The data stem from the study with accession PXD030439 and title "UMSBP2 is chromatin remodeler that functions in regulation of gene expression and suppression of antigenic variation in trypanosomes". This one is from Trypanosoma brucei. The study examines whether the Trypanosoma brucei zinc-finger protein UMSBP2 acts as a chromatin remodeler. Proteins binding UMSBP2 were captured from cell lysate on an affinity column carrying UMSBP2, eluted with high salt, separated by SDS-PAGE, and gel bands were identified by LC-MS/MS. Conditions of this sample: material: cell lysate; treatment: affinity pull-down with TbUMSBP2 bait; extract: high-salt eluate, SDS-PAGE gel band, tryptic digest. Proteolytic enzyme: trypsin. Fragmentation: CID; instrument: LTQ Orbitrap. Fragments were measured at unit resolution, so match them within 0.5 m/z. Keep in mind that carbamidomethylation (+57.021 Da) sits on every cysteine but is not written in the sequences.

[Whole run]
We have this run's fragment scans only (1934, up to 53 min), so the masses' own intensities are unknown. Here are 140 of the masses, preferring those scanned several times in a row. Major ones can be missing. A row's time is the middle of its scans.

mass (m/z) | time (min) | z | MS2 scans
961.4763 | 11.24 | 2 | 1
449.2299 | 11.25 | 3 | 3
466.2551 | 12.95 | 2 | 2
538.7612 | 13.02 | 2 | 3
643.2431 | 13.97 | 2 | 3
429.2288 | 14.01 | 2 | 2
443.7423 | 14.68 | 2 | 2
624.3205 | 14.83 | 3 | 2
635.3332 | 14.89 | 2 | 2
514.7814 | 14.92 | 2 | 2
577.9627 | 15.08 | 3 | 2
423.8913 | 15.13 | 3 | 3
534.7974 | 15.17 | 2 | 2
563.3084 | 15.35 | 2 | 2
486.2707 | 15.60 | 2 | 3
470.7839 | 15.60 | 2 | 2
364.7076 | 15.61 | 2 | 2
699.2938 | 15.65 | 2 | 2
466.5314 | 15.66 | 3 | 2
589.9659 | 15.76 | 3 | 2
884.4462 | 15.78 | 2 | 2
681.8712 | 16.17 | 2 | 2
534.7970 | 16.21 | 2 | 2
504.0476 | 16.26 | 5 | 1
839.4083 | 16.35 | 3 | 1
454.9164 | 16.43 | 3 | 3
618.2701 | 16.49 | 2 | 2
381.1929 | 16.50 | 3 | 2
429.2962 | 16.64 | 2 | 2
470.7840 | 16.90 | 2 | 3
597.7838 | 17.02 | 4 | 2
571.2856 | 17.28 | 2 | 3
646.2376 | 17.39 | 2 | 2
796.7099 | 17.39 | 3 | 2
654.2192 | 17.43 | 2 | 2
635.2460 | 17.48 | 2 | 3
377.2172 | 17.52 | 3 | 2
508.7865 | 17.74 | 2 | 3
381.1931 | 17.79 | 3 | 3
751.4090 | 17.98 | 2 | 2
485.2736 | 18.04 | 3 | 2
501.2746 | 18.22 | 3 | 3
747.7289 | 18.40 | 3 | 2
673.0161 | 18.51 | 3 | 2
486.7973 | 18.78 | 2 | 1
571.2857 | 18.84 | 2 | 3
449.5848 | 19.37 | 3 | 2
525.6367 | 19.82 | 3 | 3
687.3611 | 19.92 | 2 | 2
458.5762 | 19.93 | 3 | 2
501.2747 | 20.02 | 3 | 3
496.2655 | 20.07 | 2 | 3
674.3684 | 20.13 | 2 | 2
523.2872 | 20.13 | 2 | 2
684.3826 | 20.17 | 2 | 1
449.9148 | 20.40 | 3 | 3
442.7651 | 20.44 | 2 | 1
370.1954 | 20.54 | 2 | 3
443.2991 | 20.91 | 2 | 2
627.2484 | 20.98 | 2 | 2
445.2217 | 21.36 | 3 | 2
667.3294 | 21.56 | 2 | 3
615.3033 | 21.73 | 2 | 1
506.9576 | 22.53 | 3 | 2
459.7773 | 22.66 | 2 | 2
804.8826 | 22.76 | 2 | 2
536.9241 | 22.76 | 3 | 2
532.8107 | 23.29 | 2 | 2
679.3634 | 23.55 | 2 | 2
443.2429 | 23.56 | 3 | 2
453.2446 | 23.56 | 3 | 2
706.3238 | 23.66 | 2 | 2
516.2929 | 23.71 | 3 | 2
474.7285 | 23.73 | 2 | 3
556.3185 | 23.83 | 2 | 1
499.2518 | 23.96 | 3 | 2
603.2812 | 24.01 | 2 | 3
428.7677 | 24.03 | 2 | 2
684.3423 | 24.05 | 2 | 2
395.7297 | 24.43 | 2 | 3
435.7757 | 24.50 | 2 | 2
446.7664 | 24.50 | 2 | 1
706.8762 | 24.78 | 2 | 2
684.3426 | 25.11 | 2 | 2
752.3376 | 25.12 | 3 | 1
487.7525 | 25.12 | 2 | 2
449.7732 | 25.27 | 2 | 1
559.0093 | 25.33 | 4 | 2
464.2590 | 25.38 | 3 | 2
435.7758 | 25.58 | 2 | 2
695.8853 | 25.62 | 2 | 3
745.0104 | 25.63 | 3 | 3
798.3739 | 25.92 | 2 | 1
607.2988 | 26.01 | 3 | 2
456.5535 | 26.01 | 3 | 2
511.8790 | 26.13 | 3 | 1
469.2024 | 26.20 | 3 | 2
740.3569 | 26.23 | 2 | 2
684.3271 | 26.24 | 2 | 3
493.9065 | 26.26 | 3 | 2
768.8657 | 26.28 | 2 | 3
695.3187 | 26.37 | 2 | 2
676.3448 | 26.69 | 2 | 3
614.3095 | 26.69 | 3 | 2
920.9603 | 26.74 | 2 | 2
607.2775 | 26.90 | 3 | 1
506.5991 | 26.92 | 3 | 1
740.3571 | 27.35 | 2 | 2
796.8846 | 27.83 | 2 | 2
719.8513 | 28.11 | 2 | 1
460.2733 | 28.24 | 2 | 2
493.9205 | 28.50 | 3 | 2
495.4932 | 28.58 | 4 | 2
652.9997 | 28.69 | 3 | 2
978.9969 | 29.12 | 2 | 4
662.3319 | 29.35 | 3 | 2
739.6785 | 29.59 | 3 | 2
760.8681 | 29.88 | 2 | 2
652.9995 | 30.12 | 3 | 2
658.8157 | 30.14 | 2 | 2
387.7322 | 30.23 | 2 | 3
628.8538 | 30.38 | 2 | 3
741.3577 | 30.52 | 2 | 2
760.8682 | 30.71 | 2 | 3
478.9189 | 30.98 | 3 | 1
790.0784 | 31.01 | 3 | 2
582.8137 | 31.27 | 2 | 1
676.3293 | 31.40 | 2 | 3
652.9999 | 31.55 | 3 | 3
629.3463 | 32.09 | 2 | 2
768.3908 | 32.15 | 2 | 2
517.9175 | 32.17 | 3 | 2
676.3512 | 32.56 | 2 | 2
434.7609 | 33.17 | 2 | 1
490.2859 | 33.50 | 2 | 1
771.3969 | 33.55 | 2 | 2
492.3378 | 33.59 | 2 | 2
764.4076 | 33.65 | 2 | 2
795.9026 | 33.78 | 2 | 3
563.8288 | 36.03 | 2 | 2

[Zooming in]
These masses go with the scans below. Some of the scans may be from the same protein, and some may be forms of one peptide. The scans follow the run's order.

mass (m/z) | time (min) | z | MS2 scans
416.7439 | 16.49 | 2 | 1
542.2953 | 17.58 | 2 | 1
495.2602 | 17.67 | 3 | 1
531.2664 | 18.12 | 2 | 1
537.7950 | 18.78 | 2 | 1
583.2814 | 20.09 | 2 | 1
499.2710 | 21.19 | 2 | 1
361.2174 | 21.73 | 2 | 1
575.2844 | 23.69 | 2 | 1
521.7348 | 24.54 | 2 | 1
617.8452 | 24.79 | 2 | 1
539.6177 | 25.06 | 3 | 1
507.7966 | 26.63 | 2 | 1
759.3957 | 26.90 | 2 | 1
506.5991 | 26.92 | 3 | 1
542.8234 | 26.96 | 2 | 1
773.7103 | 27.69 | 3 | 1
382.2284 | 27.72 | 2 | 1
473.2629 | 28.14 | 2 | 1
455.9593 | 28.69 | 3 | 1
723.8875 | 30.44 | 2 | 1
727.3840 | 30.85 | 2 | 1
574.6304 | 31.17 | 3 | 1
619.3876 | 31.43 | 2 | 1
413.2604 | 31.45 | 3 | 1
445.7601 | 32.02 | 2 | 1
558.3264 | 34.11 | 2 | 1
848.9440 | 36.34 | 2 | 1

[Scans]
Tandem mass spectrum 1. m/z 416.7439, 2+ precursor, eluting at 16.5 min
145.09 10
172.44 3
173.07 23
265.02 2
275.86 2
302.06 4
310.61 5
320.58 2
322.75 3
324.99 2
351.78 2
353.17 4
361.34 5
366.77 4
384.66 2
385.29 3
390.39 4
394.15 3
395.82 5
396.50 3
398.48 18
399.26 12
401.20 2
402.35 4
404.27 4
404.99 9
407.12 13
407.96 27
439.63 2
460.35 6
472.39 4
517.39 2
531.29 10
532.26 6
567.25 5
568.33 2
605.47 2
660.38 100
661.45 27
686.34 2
Fragment assignments: y3 at 361.34, y4 at 460.35, y5 at 531.29, y6 at 660.38, b2 at 173.07, b3 at 302.06, b5 at 472.39, b7 at 686.34, b6-H2O at 567.25, a2 at 145.09, precursor-H2O 2+ at 407.96, y6 13C at 661.45
Best candidate: TAEAVITK, probability 99%
From: Pyruvate, phosphate dikinase (Tb11.02.4150, Q385E1)

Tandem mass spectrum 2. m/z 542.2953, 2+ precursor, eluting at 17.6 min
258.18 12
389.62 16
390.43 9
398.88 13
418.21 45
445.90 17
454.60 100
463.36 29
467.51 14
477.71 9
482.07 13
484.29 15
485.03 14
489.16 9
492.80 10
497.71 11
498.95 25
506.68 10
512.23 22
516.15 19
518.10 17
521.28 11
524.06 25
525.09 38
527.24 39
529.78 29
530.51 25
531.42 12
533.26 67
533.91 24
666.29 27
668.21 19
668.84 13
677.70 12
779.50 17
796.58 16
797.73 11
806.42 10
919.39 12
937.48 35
Fragment assignments: y4 at 418.21, y7 at 796.58, y7 2+ at 398.88, y8 2+ at 463.36, y9 2+ at 498.95, b6 at 666.29, b9 at 937.48, b5-NH3 at 512.23, b8-H2O at 806.42, b9-H2O at 919.39, precursor-H2O 2+ at 533.26, y7 13C at 797.73
Best candidate: SAEQLHSALK, probability 99%
From: Probable eukaryotic initiation factor 4A (Tb09.211.3510, Q38DF6)

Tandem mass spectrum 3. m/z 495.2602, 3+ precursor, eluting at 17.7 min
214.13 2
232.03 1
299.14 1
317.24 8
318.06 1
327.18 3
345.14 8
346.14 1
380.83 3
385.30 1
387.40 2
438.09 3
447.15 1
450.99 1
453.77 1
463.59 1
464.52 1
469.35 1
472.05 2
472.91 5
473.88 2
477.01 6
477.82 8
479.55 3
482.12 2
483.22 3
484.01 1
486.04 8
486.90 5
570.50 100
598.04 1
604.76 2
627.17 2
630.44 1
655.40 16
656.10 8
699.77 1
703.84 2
Fragment assignments: y8 2+ at 477.82, y10 2+ at 570.50, b4 at 345.14, b4-H2O at 327.18, y12 2+ or b13 2+ at 655.40
Best candidate: SSGIPSTTIHGDRR, probability 90%
From: Probable eukaryotic initiation factor 4A (Tb09.211.3510, Q38DF6)

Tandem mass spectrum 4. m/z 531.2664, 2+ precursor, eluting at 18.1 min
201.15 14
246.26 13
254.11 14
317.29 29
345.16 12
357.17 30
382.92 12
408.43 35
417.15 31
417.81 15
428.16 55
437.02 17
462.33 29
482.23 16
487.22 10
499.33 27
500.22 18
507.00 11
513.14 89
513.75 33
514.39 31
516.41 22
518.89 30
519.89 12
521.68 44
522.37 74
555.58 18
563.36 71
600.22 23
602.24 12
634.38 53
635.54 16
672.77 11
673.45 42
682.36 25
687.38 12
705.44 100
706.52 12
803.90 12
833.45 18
Fragment assignments: y2 at 246.26, y4 at 462.33, y5 at 563.36, y6 at 634.38, y7 at 705.44, y8 at 833.45, y8 2+ at 417.15, b3 at 357.17, b4 at 428.16, b5 at 499.33, b6 at 600.22, y7-H2O at 687.38, b5-NH3 at 482.23, a2 at 201.15, precursor-H2O 2+ at 522.37, y6 13C at 635.54, y7 13C at 706.52
Best candidate: DLQAATESAR, probability 99%
From: N-acetyltransferase B complex (NatB) non catalytic subunit (Tb06.28P18.1160, Q585L6)

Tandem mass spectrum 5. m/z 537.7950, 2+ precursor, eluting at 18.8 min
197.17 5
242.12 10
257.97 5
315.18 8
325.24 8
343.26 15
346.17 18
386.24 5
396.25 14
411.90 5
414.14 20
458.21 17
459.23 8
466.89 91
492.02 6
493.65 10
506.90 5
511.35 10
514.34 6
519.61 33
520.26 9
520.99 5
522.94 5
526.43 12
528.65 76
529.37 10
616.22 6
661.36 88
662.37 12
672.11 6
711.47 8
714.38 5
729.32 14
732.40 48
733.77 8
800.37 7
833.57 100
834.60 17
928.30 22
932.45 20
Fragment assignments: y3 at 346.17, y4 at 459.23, y6 at 661.36, y7 at 732.40, y8 at 833.57, y9 at 932.45, y9 2+ at 466.89, b3 at 242.12, b4 at 343.26, b5 at 414.14, b7 at 616.22, b8 at 729.32, b9 at 800.37, b10 at 928.30, y7-H2O at 714.38, b4-H2O at 325.24, b5-H2O at 396.25, a4 at 315.18, a5 at 386.24, precursor-H2O 2+ at 528.65, y6 13C at 662.37, y8 13C at 834.60
Best candidate: AAVTADSIAQK, probability 99%
From: Pyruvate, phosphate dikinase (Tb11.02.4150, Q385E1)

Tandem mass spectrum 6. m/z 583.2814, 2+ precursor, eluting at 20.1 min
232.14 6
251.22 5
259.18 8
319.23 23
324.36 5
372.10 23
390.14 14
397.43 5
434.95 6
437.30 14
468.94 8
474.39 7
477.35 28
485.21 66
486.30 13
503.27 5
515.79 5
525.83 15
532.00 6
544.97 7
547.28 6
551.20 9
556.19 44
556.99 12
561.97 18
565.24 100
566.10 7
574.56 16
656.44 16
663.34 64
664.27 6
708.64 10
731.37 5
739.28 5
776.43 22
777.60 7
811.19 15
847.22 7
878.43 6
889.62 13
Fragment assignments: y2 at 232.14, y3 at 319.23, y5 at 477.35, y7 at 663.34, y9 at 889.62, b4 at 503.27, b2-H2O at 259.18, b3-H2O at 372.10, b4-H2O at 485.21, b5-H2O at 556.19, b3 or y4 at 390.14, y8 or b7 at 776.43, precursor-H2O 2+ at 574.56, b4-H2O 13C at 486.30, b5-H2O 13C at 556.99, y7 13C at 664.27
Best candidate: EM[Oxidation]ILADSASGR, probability 99%
From: Pyruvate, phosphate dikinase (Tb11.02.4150, Q385E1)

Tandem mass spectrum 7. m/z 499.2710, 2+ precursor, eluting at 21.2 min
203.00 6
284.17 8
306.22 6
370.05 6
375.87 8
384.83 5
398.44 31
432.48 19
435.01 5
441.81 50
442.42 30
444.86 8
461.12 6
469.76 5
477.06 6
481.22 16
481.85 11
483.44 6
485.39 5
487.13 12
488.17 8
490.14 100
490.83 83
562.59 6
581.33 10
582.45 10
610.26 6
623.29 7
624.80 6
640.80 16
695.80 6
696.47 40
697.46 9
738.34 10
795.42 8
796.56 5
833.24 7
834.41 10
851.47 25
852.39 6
Fragment assignments: y5 at 581.33, y6 at 696.47, y7 at 795.42, y7 2+ at 398.44, y8 2+ at 441.81, b2 at 203.00, b7 at 738.34, b8 at 851.47, b3-H2O at 284.17, b8-NH3 at 834.41, precursor-H2O 2+ at 490.14, y6 13C at 697.46, y7 13C at 796.56, b8 13C at 852.39
Best candidate: DSVDHALLK, probability 99%
From: N-acetyltransferase B complex (NatB) non catalytic subunit (Tb06.28P18.1160, Q585L6)

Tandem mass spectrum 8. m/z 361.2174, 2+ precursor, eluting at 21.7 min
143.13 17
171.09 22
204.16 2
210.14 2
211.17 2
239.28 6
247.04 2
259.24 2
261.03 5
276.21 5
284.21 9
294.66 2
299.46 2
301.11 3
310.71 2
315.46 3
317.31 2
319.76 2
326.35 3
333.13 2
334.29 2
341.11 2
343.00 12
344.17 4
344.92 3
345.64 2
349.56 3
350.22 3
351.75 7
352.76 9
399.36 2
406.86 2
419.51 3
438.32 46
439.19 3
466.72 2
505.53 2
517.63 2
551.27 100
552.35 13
Fragment assignments: y4 at 438.32, y5 at 551.27, b2 at 171.09, b3 at 284.21, a2 at 143.13, y4 13C at 439.19, y5 13C at 552.35
Best candidate: GLIYAGK, probability 90%
From: Pyruvate, phosphate dikinase (Tb11.02.4150, Q385E1)

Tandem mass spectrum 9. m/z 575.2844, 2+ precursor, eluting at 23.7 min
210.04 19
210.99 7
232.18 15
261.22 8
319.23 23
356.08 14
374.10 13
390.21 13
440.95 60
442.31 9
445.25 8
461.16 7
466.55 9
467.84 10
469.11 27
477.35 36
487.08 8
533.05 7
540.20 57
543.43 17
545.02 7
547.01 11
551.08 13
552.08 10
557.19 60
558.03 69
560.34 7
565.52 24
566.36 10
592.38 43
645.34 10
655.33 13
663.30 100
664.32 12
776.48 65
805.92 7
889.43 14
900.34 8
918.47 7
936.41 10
Relative to scan 6, the neutral mass is about 15.99 Da lighter. The peaks in common include that scan's y2, y3, y5, y7 and y9. Moved by the same mass: scan 6's b4 to 487.08.
Fragment assignments: y2 at 232.18, y3 at 319.23, y4 at 390.21, y5 at 477.35, y6 at 592.38, y7 at 663.30, y8 at 776.48, y9 at 889.43, y9 2+ at 445.25, b2 at 261.22, b3 at 374.10, b4 at 487.08, b9 at 918.47, b3-H2O at 356.08, b4-H2O at 469.11, b5-H2O at 540.20, b6-H2O at 655.33, b9-H2O at 900.34, y7-H2O or a6 at 645.34, y7 13C at 664.32
Best candidate: EMILADSASGR, probability 99%
From: Pyruvate, phosphate dikinase (Tb11.02.4150, Q385E1)

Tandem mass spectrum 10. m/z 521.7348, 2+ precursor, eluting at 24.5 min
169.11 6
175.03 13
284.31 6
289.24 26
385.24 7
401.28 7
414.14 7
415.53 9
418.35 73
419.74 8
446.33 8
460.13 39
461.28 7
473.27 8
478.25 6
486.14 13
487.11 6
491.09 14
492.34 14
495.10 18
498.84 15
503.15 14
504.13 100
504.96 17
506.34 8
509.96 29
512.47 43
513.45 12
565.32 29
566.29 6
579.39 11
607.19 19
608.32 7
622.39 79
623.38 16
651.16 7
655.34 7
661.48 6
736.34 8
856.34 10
Fragment assignments: y1 at 175.03, y2 at 289.24, y3 at 418.35, y4 at 565.32, y5 at 622.39, y6 2+ at 385.24, y7 at 856.34, b5 at 478.25, y3-NH3 at 401.28, b2-H2O at 169.11, b5-H2O at 460.13, b6-H2O at 607.19, b7-H2O at 736.34, precursor-H2O 2+ at 512.47, b5-H2O 13C at 461.28, y4 13C at 566.29, b6-H2O 13C at 608.32, y5 13C at 623.38
Best candidate: EGSFGFENR, probability 99%
From: Probable eukaryotic initiation factor 4A (Tb09.211.3510, Q38DF6)

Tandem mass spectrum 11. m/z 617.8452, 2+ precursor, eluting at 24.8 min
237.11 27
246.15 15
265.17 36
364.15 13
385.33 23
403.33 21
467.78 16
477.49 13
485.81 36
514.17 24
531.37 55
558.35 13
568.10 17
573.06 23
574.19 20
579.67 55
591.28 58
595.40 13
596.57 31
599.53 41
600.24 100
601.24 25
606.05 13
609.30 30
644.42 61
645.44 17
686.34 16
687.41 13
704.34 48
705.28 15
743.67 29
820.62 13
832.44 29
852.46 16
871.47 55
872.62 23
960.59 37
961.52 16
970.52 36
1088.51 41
Fragment assignments: y3 at 403.33, y4 at 531.37, y5 at 644.42, y6 at 743.67, y7 at 871.47, y8 at 970.52, y8 2+ at 485.81, b2 at 265.17, b3 at 364.15, b5 at 591.28, b6 at 704.34, b7 at 832.44, b8 at 960.59, b9 at 1088.51, y3-H2O at 385.33, b6-H2O at 686.34, a2 at 237.11, y5 13C at 645.44, b6 13C at 705.28, y7 13C at 872.62, b8 13C at 961.52
Best candidate: TYVQVLQQQK, probability 99%
From: N-acetyltransferase B complex (NatB) non catalytic subunit (Tb06.28P18.1160, Q585L6)

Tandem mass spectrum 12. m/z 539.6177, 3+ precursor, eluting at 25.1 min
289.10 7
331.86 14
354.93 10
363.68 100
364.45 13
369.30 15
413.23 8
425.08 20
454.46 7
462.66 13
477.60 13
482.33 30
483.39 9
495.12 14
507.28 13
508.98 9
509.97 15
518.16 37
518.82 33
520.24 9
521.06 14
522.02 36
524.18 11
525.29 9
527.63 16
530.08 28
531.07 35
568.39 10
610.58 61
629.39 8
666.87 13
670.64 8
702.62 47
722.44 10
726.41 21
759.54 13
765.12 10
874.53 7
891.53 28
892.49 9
Fragment assignments: y3 at 369.30, y4 at 482.33, y5 at 629.39, y6 at 726.41, y6 2+ at 363.68, y8 2+ at 477.60, y10 2+ at 610.58, y11 2+ at 666.87, y12 2+ at 702.62, b8 at 891.53, b9 2+ at 495.12, b10 2+ at 568.39, b8-NH3 at 874.53, y13 2+ or b7-H2O at 759.54, y4 13C at 483.39, b8 13C at 892.49
Best candidate: VNALHELNPM[Oxidation]LGHR, probability 99%
From: Pyruvate, phosphate dikinase (Tb11.02.4150, Q385E1)

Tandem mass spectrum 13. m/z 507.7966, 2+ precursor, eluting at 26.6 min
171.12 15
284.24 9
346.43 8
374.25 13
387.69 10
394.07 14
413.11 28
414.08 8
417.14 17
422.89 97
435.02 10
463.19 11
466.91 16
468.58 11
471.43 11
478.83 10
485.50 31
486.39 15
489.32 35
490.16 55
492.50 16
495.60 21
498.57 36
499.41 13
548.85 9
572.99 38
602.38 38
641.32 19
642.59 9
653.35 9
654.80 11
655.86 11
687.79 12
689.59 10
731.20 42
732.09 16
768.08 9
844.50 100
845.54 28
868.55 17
Fragment assignments: y3 at 374.25, y5 at 602.38, y7 at 844.50, y7 2+ at 422.89, b2 at 171.12, b3 at 284.24, b4 at 413.11, b6 at 641.32, b8 at 868.55, precursor-H2O 2+ at 498.57, b4 13C at 414.08, y7 13C at 845.54
Best candidate: AVLEVENIK, probability 99%
From: N-acetyltransferase B complex (NatB) non catalytic subunit (Tb06.28P18.1160, Q585L6)

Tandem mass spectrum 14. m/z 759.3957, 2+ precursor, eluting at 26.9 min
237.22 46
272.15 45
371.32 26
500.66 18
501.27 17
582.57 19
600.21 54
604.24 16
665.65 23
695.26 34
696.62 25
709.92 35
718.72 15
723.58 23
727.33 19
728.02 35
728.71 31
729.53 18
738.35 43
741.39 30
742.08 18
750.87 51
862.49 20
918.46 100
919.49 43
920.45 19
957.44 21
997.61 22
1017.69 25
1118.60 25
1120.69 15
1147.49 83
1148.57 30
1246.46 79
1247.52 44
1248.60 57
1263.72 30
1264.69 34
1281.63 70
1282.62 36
Fragment assignments: y2 at 272.15, y3 at 371.32, y8 at 918.46, y9 at 1017.69, y10 at 1118.60, y11 at 1281.63, y12 2+ at 709.92, b2 at 237.22, b4 at 501.27, b5 at 600.21, b10 at 1147.49, b11 at 1246.46, y11-H2O at 1263.72, y8 13C at 919.49, b10 13C at 1148.57, b11 13C at 1247.52, y11 13C at 1282.62
Best candidate: VHYTVGTM[Oxidation]IEVPR, probability 99%
From: Pyruvate, phosphate dikinase (Tb11.02.4150, Q385E1)

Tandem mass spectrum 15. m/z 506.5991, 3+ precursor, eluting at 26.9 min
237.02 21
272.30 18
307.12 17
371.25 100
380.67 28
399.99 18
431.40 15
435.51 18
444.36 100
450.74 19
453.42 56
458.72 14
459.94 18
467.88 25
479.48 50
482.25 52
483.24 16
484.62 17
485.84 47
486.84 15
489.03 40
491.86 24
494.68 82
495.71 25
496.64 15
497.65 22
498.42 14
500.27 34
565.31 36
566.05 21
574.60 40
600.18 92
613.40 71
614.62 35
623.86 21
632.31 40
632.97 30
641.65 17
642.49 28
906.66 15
Same neutral mass as scan 14, in a different charge state and at about the same time. The peaks in common include that scan's b2, b5, y2 and y3.
Fragment assignments: y2 at 272.30, y3 at 371.25, y4 at 500.27, y5 at 613.40, y6 2+ at 380.67, y7 2+ at 431.40, y8 2+ at 459.94, y11 2+ at 641.65, b2 at 237.02, b5 at 600.18, b8 2+ at 453.42, b10 2+ at 574.60, b11 2+ at 623.86, y8-H2O 2+ at 450.74, b8-H2O 2+ at 444.36, b10-H2O 2+ at 565.31
Best candidate: VHYTVGTM[Oxidation]IEVPR, probability 99%
From: Pyruvate, phosphate dikinase (Tb11.02.4150, Q385E1)

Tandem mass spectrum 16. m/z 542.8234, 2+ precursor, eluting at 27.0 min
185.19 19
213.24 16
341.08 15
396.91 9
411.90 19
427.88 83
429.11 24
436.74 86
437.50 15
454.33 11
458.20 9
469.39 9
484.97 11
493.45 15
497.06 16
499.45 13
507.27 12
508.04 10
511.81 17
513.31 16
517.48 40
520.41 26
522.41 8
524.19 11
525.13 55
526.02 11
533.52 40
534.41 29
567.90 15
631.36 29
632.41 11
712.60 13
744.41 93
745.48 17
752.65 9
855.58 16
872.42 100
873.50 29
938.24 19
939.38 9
Fragment assignments: y5 at 517.48, y6 at 631.36, y7 at 744.41, y8 at 872.42, y8 2+ at 436.74, y9 2+ at 493.45, b2 at 213.24, b3 at 341.08, b4 at 454.33, y8-H2O 2+ at 427.88, a2 at 185.19, precursor-H2O 2+ at 533.52, y6 13C at 632.41, y7 13C at 745.48, y8 13C at 873.50
Best candidate: VLQLNGELAK, probability 99%
From: N-acetyltransferase B complex (NatB) non catalytic subunit (Tb06.28P18.1160, Q585L6)

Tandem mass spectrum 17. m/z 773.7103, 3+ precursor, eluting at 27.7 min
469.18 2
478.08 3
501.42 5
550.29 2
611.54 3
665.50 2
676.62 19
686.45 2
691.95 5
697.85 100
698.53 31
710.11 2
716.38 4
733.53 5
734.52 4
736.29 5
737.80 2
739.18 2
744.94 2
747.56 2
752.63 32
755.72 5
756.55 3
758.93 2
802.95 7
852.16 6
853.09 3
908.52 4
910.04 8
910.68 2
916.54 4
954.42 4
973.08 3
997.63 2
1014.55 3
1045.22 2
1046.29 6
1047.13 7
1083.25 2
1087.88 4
Fragment assignments: y5 at 501.42, y9 at 954.42, y12 2+ at 676.62, y13 2+ at 744.94, y15 2+ at 852.16, y17 2+ at 997.63, y18 2+ at 1046.29, y18 3+ at 697.85, b6 at 716.38, b15 2+ at 910.04, b6-H2O at 698.53
Best candidate: IDPYQVDHLM[Oxidation]HPNLEPGAEK, probability 90%
From: Pyruvate, phosphate dikinase (Tb11.02.4150, Q385E1)

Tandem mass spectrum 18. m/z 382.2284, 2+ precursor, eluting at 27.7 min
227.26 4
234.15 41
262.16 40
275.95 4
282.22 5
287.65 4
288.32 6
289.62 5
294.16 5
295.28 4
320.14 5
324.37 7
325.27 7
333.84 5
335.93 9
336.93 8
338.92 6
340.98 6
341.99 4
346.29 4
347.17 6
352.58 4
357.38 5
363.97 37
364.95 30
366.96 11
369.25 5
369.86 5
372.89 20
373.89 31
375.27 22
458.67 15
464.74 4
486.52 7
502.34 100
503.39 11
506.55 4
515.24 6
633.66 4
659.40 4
Fragment assignments: none
Best candidate: none found

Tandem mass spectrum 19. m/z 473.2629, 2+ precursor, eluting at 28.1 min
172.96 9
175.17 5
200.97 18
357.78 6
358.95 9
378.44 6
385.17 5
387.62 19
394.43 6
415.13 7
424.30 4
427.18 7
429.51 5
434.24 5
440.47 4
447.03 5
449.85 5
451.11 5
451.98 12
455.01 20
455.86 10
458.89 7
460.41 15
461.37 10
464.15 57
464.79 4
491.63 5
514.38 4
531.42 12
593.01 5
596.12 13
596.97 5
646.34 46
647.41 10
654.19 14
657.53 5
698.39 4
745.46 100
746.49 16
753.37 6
Fragment assignments: y1 at 175.17, y3 at 460.41, y4 at 531.42, y5 at 646.34, y6 at 745.46, b2 at 200.97, b4 at 415.13, y4-NH3 at 514.38, b7-H2O at 753.37, a2 at 172.96, precursor-H2O 2+ at 464.15, y5 13C at 647.41, y6 13C at 746.49
Best candidate: VTVDAWVR, probability 99%
From: Pyruvate, phosphate dikinase (Tb11.02.4150, Q385E1)

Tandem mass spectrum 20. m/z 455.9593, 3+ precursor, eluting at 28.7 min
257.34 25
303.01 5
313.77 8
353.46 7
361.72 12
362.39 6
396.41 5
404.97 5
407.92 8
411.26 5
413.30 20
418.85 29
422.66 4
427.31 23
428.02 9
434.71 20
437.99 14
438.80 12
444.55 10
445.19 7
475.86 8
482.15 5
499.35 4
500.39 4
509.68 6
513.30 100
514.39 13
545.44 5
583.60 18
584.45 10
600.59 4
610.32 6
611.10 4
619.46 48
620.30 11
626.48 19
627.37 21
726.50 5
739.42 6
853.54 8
Fragment assignments: y2 at 303.01, y4 at 513.30, y4 2+ at 257.34, y5 at 626.48, y5 2+ at 313.77, y6 at 739.42, y7 2+ at 434.71, y11 2+ at 619.46, y11 3+ at 413.30, b5 at 499.35, b6 at 627.37, b8 at 853.54, b8 2+ at 427.31, b9 2+ at 475.86, y4 13C at 514.39
Best candidate: KAALDKLLPIQR, probability 99%
From: Pyruvate, phosphate dikinase (Tb11.02.4150, Q385E1)

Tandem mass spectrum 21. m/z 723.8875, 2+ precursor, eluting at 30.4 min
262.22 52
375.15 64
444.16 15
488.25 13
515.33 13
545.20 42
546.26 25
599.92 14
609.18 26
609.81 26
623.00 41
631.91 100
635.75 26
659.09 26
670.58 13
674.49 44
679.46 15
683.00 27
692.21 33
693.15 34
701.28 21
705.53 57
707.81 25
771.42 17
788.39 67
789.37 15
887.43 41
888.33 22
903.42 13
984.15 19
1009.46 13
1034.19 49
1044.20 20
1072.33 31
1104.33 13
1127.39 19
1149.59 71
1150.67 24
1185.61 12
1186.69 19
Fragment assignments: y2 at 262.22, y3 at 375.15, y4 at 488.25, y5 at 545.20, y6 at 674.49, y7 at 788.39, y8 at 887.43, y8 2+ at 444.16, y9 at 1034.19, y10 at 1149.59, y11 2+ at 631.91, b6 at 659.09, b10 at 1072.33, b11 at 1185.61, y7-NH3 at 771.42, y7 13C at 789.37, y8 13C at 888.33, y10 13C at 1150.67
Best candidate: IAIDM[Oxidation]VNEGLISR, probability 99%
From: Pyruvate, phosphate dikinase (Tb11.02.4150, Q385E1)

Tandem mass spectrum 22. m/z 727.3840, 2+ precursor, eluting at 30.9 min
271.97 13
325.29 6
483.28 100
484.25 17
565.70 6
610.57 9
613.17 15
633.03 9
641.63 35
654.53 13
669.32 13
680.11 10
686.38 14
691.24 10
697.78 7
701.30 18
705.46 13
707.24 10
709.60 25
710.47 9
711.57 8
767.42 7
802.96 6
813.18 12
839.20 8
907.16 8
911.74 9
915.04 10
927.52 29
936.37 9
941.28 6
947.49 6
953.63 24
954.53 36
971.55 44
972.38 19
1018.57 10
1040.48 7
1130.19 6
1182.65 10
Fragment assignments: y2 at 271.97, y4 at 483.28, y5 at 669.32, y7 at 813.18, y8 at 927.52, y9 at 1040.48, b9 at 971.55, b11 at 1182.65, b8-H2O at 767.42, b9-H2O at 953.63, b9-NH3 at 954.53, y11 2+ or b6 at 641.63, y4 13C at 484.25, b9 13C at 972.38
Best candidate: TALQLNSGWPNPR, probability 99%
From: N-acetyltransferase B complex (NatB) non catalytic subunit (Tb06.28P18.1160, Q585L6)

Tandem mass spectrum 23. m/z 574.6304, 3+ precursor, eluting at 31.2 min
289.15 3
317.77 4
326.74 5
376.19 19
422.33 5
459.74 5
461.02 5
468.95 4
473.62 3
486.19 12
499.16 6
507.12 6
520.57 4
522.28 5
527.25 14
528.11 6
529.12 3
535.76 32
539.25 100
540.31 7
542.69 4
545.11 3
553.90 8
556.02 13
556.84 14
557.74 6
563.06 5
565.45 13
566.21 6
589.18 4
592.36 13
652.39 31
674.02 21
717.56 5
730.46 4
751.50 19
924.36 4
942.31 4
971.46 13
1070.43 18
Fragment assignments: none
Best candidate: no reliable match

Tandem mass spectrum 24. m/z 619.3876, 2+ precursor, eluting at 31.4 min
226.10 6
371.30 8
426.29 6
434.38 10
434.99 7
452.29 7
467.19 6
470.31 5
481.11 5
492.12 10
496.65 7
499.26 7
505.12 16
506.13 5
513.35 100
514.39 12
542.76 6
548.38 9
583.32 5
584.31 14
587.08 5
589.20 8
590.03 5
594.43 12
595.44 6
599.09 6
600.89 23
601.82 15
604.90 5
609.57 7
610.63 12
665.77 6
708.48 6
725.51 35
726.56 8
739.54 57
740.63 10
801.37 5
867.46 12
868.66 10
Relative to scan 20, this peptide measures about 128.10 Da lighter. Shared peaks include that scan's y4, y6 and y7 2+. Shifted by that mass: that scan's b5 to 371.30 (b4 here), b6 to 499.26 (b5 here), b8 to 725.51 (b7 here).
Fragment assignments: y4 at 513.35, y6 at 739.54, y7 2+ at 434.38, y8 2+ at 492.12, y9 2+ at 548.38, b4 at 371.30, b5 at 499.26, b7 at 725.51, b6-H2O at 594.43, b7-NH3 at 708.48, precursor-H2O 2+ at 610.63, y4 13C at 514.39, b7 13C at 726.56, y6 13C at 740.63
Best candidate: AALDKLLPIQR, probability 99%
From: Pyruvate, phosphate dikinase (Tb11.02.4150, Q385E1)

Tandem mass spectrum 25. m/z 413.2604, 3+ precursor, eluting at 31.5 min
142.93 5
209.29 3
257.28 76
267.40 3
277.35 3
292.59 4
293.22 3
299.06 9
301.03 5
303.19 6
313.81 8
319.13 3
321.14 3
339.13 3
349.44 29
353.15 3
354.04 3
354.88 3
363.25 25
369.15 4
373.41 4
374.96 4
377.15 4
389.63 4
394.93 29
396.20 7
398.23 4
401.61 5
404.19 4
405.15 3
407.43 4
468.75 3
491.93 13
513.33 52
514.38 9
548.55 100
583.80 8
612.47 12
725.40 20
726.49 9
The same neutral mass as scan 24, at another charge and at about the same time. Shared peaks include that scan's b7, y4, y8 2+ and y9 2+.
Fragment assignments: y2 at 303.19, y4 at 513.33, y4 2+ at 257.28, y5 2+ at 313.81, y8 2+ at 491.93, y9 2+ at 548.55, y10 2+ at 583.80, b6 at 612.47, b7 at 725.40, b7 2+ at 363.25, y3-H2O at 398.23, b4-H2O at 353.15, y4 13C at 514.38, b7 13C at 726.49
Best candidate: AALDKLLPIQR, probability 99%
From: Pyruvate, phosphate dikinase (Tb11.02.4150, Q385E1)

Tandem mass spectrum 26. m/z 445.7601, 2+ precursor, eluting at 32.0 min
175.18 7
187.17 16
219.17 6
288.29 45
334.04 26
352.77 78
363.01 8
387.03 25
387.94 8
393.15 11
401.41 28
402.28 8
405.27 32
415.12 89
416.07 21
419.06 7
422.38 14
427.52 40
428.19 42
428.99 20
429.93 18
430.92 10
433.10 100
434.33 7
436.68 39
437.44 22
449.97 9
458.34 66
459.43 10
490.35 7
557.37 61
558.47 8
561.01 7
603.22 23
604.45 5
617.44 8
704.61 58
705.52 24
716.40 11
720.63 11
Fragment assignments: y1 at 175.18, y2 at 288.29, y3 at 401.41, y4 at 458.34, y5 at 557.37, y6 at 704.61, y6 2+ at 352.77, b2 at 187.17, b3 at 334.04, b4 at 433.10, b5 at 490.35, b6 at 603.22, b7 at 716.40, b4-H2O at 415.12, precursor-H2O 2+ at 436.68, y3 13C at 402.28, b4-H2O 13C at 416.07, y4 13C at 459.43, y5 13C at 558.47, y6 13C at 705.52
Best candidate: ADFVGILR, probability 99%
From: Pyruvate, phosphate dikinase (Tb11.02.4150, Q385E1)

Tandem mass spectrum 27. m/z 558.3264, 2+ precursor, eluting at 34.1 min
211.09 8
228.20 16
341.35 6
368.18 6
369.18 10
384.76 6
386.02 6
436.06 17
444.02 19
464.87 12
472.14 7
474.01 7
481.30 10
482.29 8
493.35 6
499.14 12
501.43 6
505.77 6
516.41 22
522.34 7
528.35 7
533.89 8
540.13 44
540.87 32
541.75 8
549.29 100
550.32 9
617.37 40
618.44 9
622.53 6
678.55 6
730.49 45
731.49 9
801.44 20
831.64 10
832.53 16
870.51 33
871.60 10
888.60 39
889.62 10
Fragment assignments: y4 at 516.41, y5 at 617.37, y6 at 730.49, y7 at 801.44, y8 at 888.60, b2 at 228.20, b2-NH3 at 211.09, b4-H2O at 368.18, b4-NH3 at 369.18, b5-H2O at 481.30, precursor-H2O 2+ at 549.29, y5 13C at 618.44, y6 13C at 731.49, y8 13C at 889.62
Best candidate: INSALTDILR, probability 99%
From: N-acetyltransferase B complex (NatB) non catalytic subunit (Tb06.28P18.1160, Q585L6)

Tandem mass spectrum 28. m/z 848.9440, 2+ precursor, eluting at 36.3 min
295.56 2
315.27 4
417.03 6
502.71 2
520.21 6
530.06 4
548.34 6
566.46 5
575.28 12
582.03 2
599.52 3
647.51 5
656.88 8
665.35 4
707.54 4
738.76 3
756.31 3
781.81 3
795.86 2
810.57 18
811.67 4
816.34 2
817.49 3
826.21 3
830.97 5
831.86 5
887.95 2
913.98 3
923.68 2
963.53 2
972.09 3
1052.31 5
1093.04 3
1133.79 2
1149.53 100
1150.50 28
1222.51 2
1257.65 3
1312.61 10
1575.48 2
Fragment assignments: y5 at 647.51, y6 at 810.57, y7 at 923.68, y9 at 1149.53, y9 2+ at 575.28, y10 at 1312.61, y10 2+ at 656.88, y11 2+ at 707.54, b5 at 548.34, b7-H2O at 756.31, a5 at 520.21, y6 13C at 811.67, y9 13C at 1150.50
Best candidate: LGITYPEIYNMQVR, probability 99%
From: Pyruvate, phosphate dikinase (Tb11.02.4150, Q385E1)

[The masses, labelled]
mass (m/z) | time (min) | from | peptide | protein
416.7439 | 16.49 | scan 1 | TAEAVITK | Pyruvate, phosphate dikinase (Q385E1)
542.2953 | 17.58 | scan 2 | SAEQLHSALK | Probable eukaryotic initiation factor 4A (Q38DF6)
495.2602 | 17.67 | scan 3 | SSGIPSTTIHGDRR | Probable eukaryotic initiation factor 4A (Q38DF6)
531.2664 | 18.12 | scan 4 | DLQAATESAR | N-acetyltransferase B complex (NatB) non catalytic subunit (Q585L6)
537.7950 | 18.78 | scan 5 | AAVTADSIAQK | Pyruvate, phosphate dikinase (Q385E1)
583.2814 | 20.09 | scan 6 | EM[Oxidation]ILADSASGR | Pyruvate, phosphate dikinase (Q385E1)
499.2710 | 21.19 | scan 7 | DSVDHALLK | N-acetyltransferase B complex (NatB) non catalytic subunit (Q585L6)
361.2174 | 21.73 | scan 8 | GLIYAGK | Pyruvate, phosphate dikinase (Q385E1)
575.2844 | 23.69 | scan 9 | EMILADSASGR | Pyruvate, phosphate dikinase (Q385E1)
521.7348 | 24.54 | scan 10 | EGSFGFENR | Probable eukaryotic initiation factor 4A (Q38DF6)
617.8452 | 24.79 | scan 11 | TYVQVLQQQK | N-acetyltransferase B complex (NatB) non catalytic subunit (Q585L6)
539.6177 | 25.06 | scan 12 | VNALHELNPM[Oxidation]LGHR | Pyruvate, phosphate dikinase (Q385E1)
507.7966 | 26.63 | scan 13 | AVLEVENIK | N-acetyltransferase B complex (NatB) non catalytic subunit (Q585L6)
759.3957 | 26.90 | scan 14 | VHYTVGTM[Oxidation]IEVPR | Pyruvate, phosphate dikinase (Q385E1)
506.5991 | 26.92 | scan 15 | VHYTVGTM[Oxidation]IEVPR | Pyruvate, phosphate dikinase (Q385E1)
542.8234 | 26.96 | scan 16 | VLQLNGELAK | N-acetyltransferase B complex (NatB) non catalytic subunit (Q585L6)
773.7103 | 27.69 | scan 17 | IDPYQVDHLM[Oxidation]HPNLEPGAEK | Pyruvate, phosphate dikinase (Q385E1)
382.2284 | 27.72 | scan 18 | unassigned | -
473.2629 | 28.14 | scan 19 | VTVDAWVR | Pyruvate, phosphate dikinase (Q385E1)
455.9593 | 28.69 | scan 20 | KAALDKLLPIQR | Pyruvate, phosphate dikinase (Q385E1)
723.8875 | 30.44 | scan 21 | IAIDM[Oxidation]VNEGLISR | Pyruvate, phosphate dikinase (Q385E1)
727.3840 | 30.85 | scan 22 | TALQLNSGWPNPR | N-acetyltransferase B complex (NatB) non catalytic subunit (Q585L6)
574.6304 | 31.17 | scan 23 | unassigned | -
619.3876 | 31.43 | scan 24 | AALDKLLPIQR | Pyruvate, phosphate dikinase (Q385E1)
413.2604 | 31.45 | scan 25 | AALDKLLPIQR | Pyruvate, phosphate dikinase (Q385E1)
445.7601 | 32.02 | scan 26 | ADFVGILR | Pyruvate, phosphate dikinase (Q385E1)
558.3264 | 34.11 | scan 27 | INSALTDILR | N-acetyltransferase B complex (NatB) non catalytic subunit (Q585L6)
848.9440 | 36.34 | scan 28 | LGITYPEIYNMQVR | Pyruvate, phosphate dikinase (Q385E1)

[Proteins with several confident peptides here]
- Scans 1, 5, 6, 8, 9, 12, 14, 15, 17, 19, 20, 21, 24, 25, 26 and 28: 13 peptides of Pyruvate, phosphate dikinase (Tb11.02.4150, Q385E1). These scans cover residues 119-126, 377-389, 396-415, 529-535, 603-633, 678-691, 695-708, 749-756 and 761-784 of its 913 residues.
- Scans 2, 3 and 10: 3 peptides of Probable eukaryotic initiation factor 4A (Tb09.211.3510, Q38DF6). These scans cover residues 96-104 and 550-573 of its 735 residues.
- Scans 4, 7, 11, 13, 16, 22 and 27: 7 peptides of N-acetyltransferase B complex (NatB) non catalytic subunit (Tb06.28P18.1160, Q585L6). These scans cover residues 125-137, 153-161, 185-194, 224-233, 770-778, 808-817 and 844-853 of its 862 residues.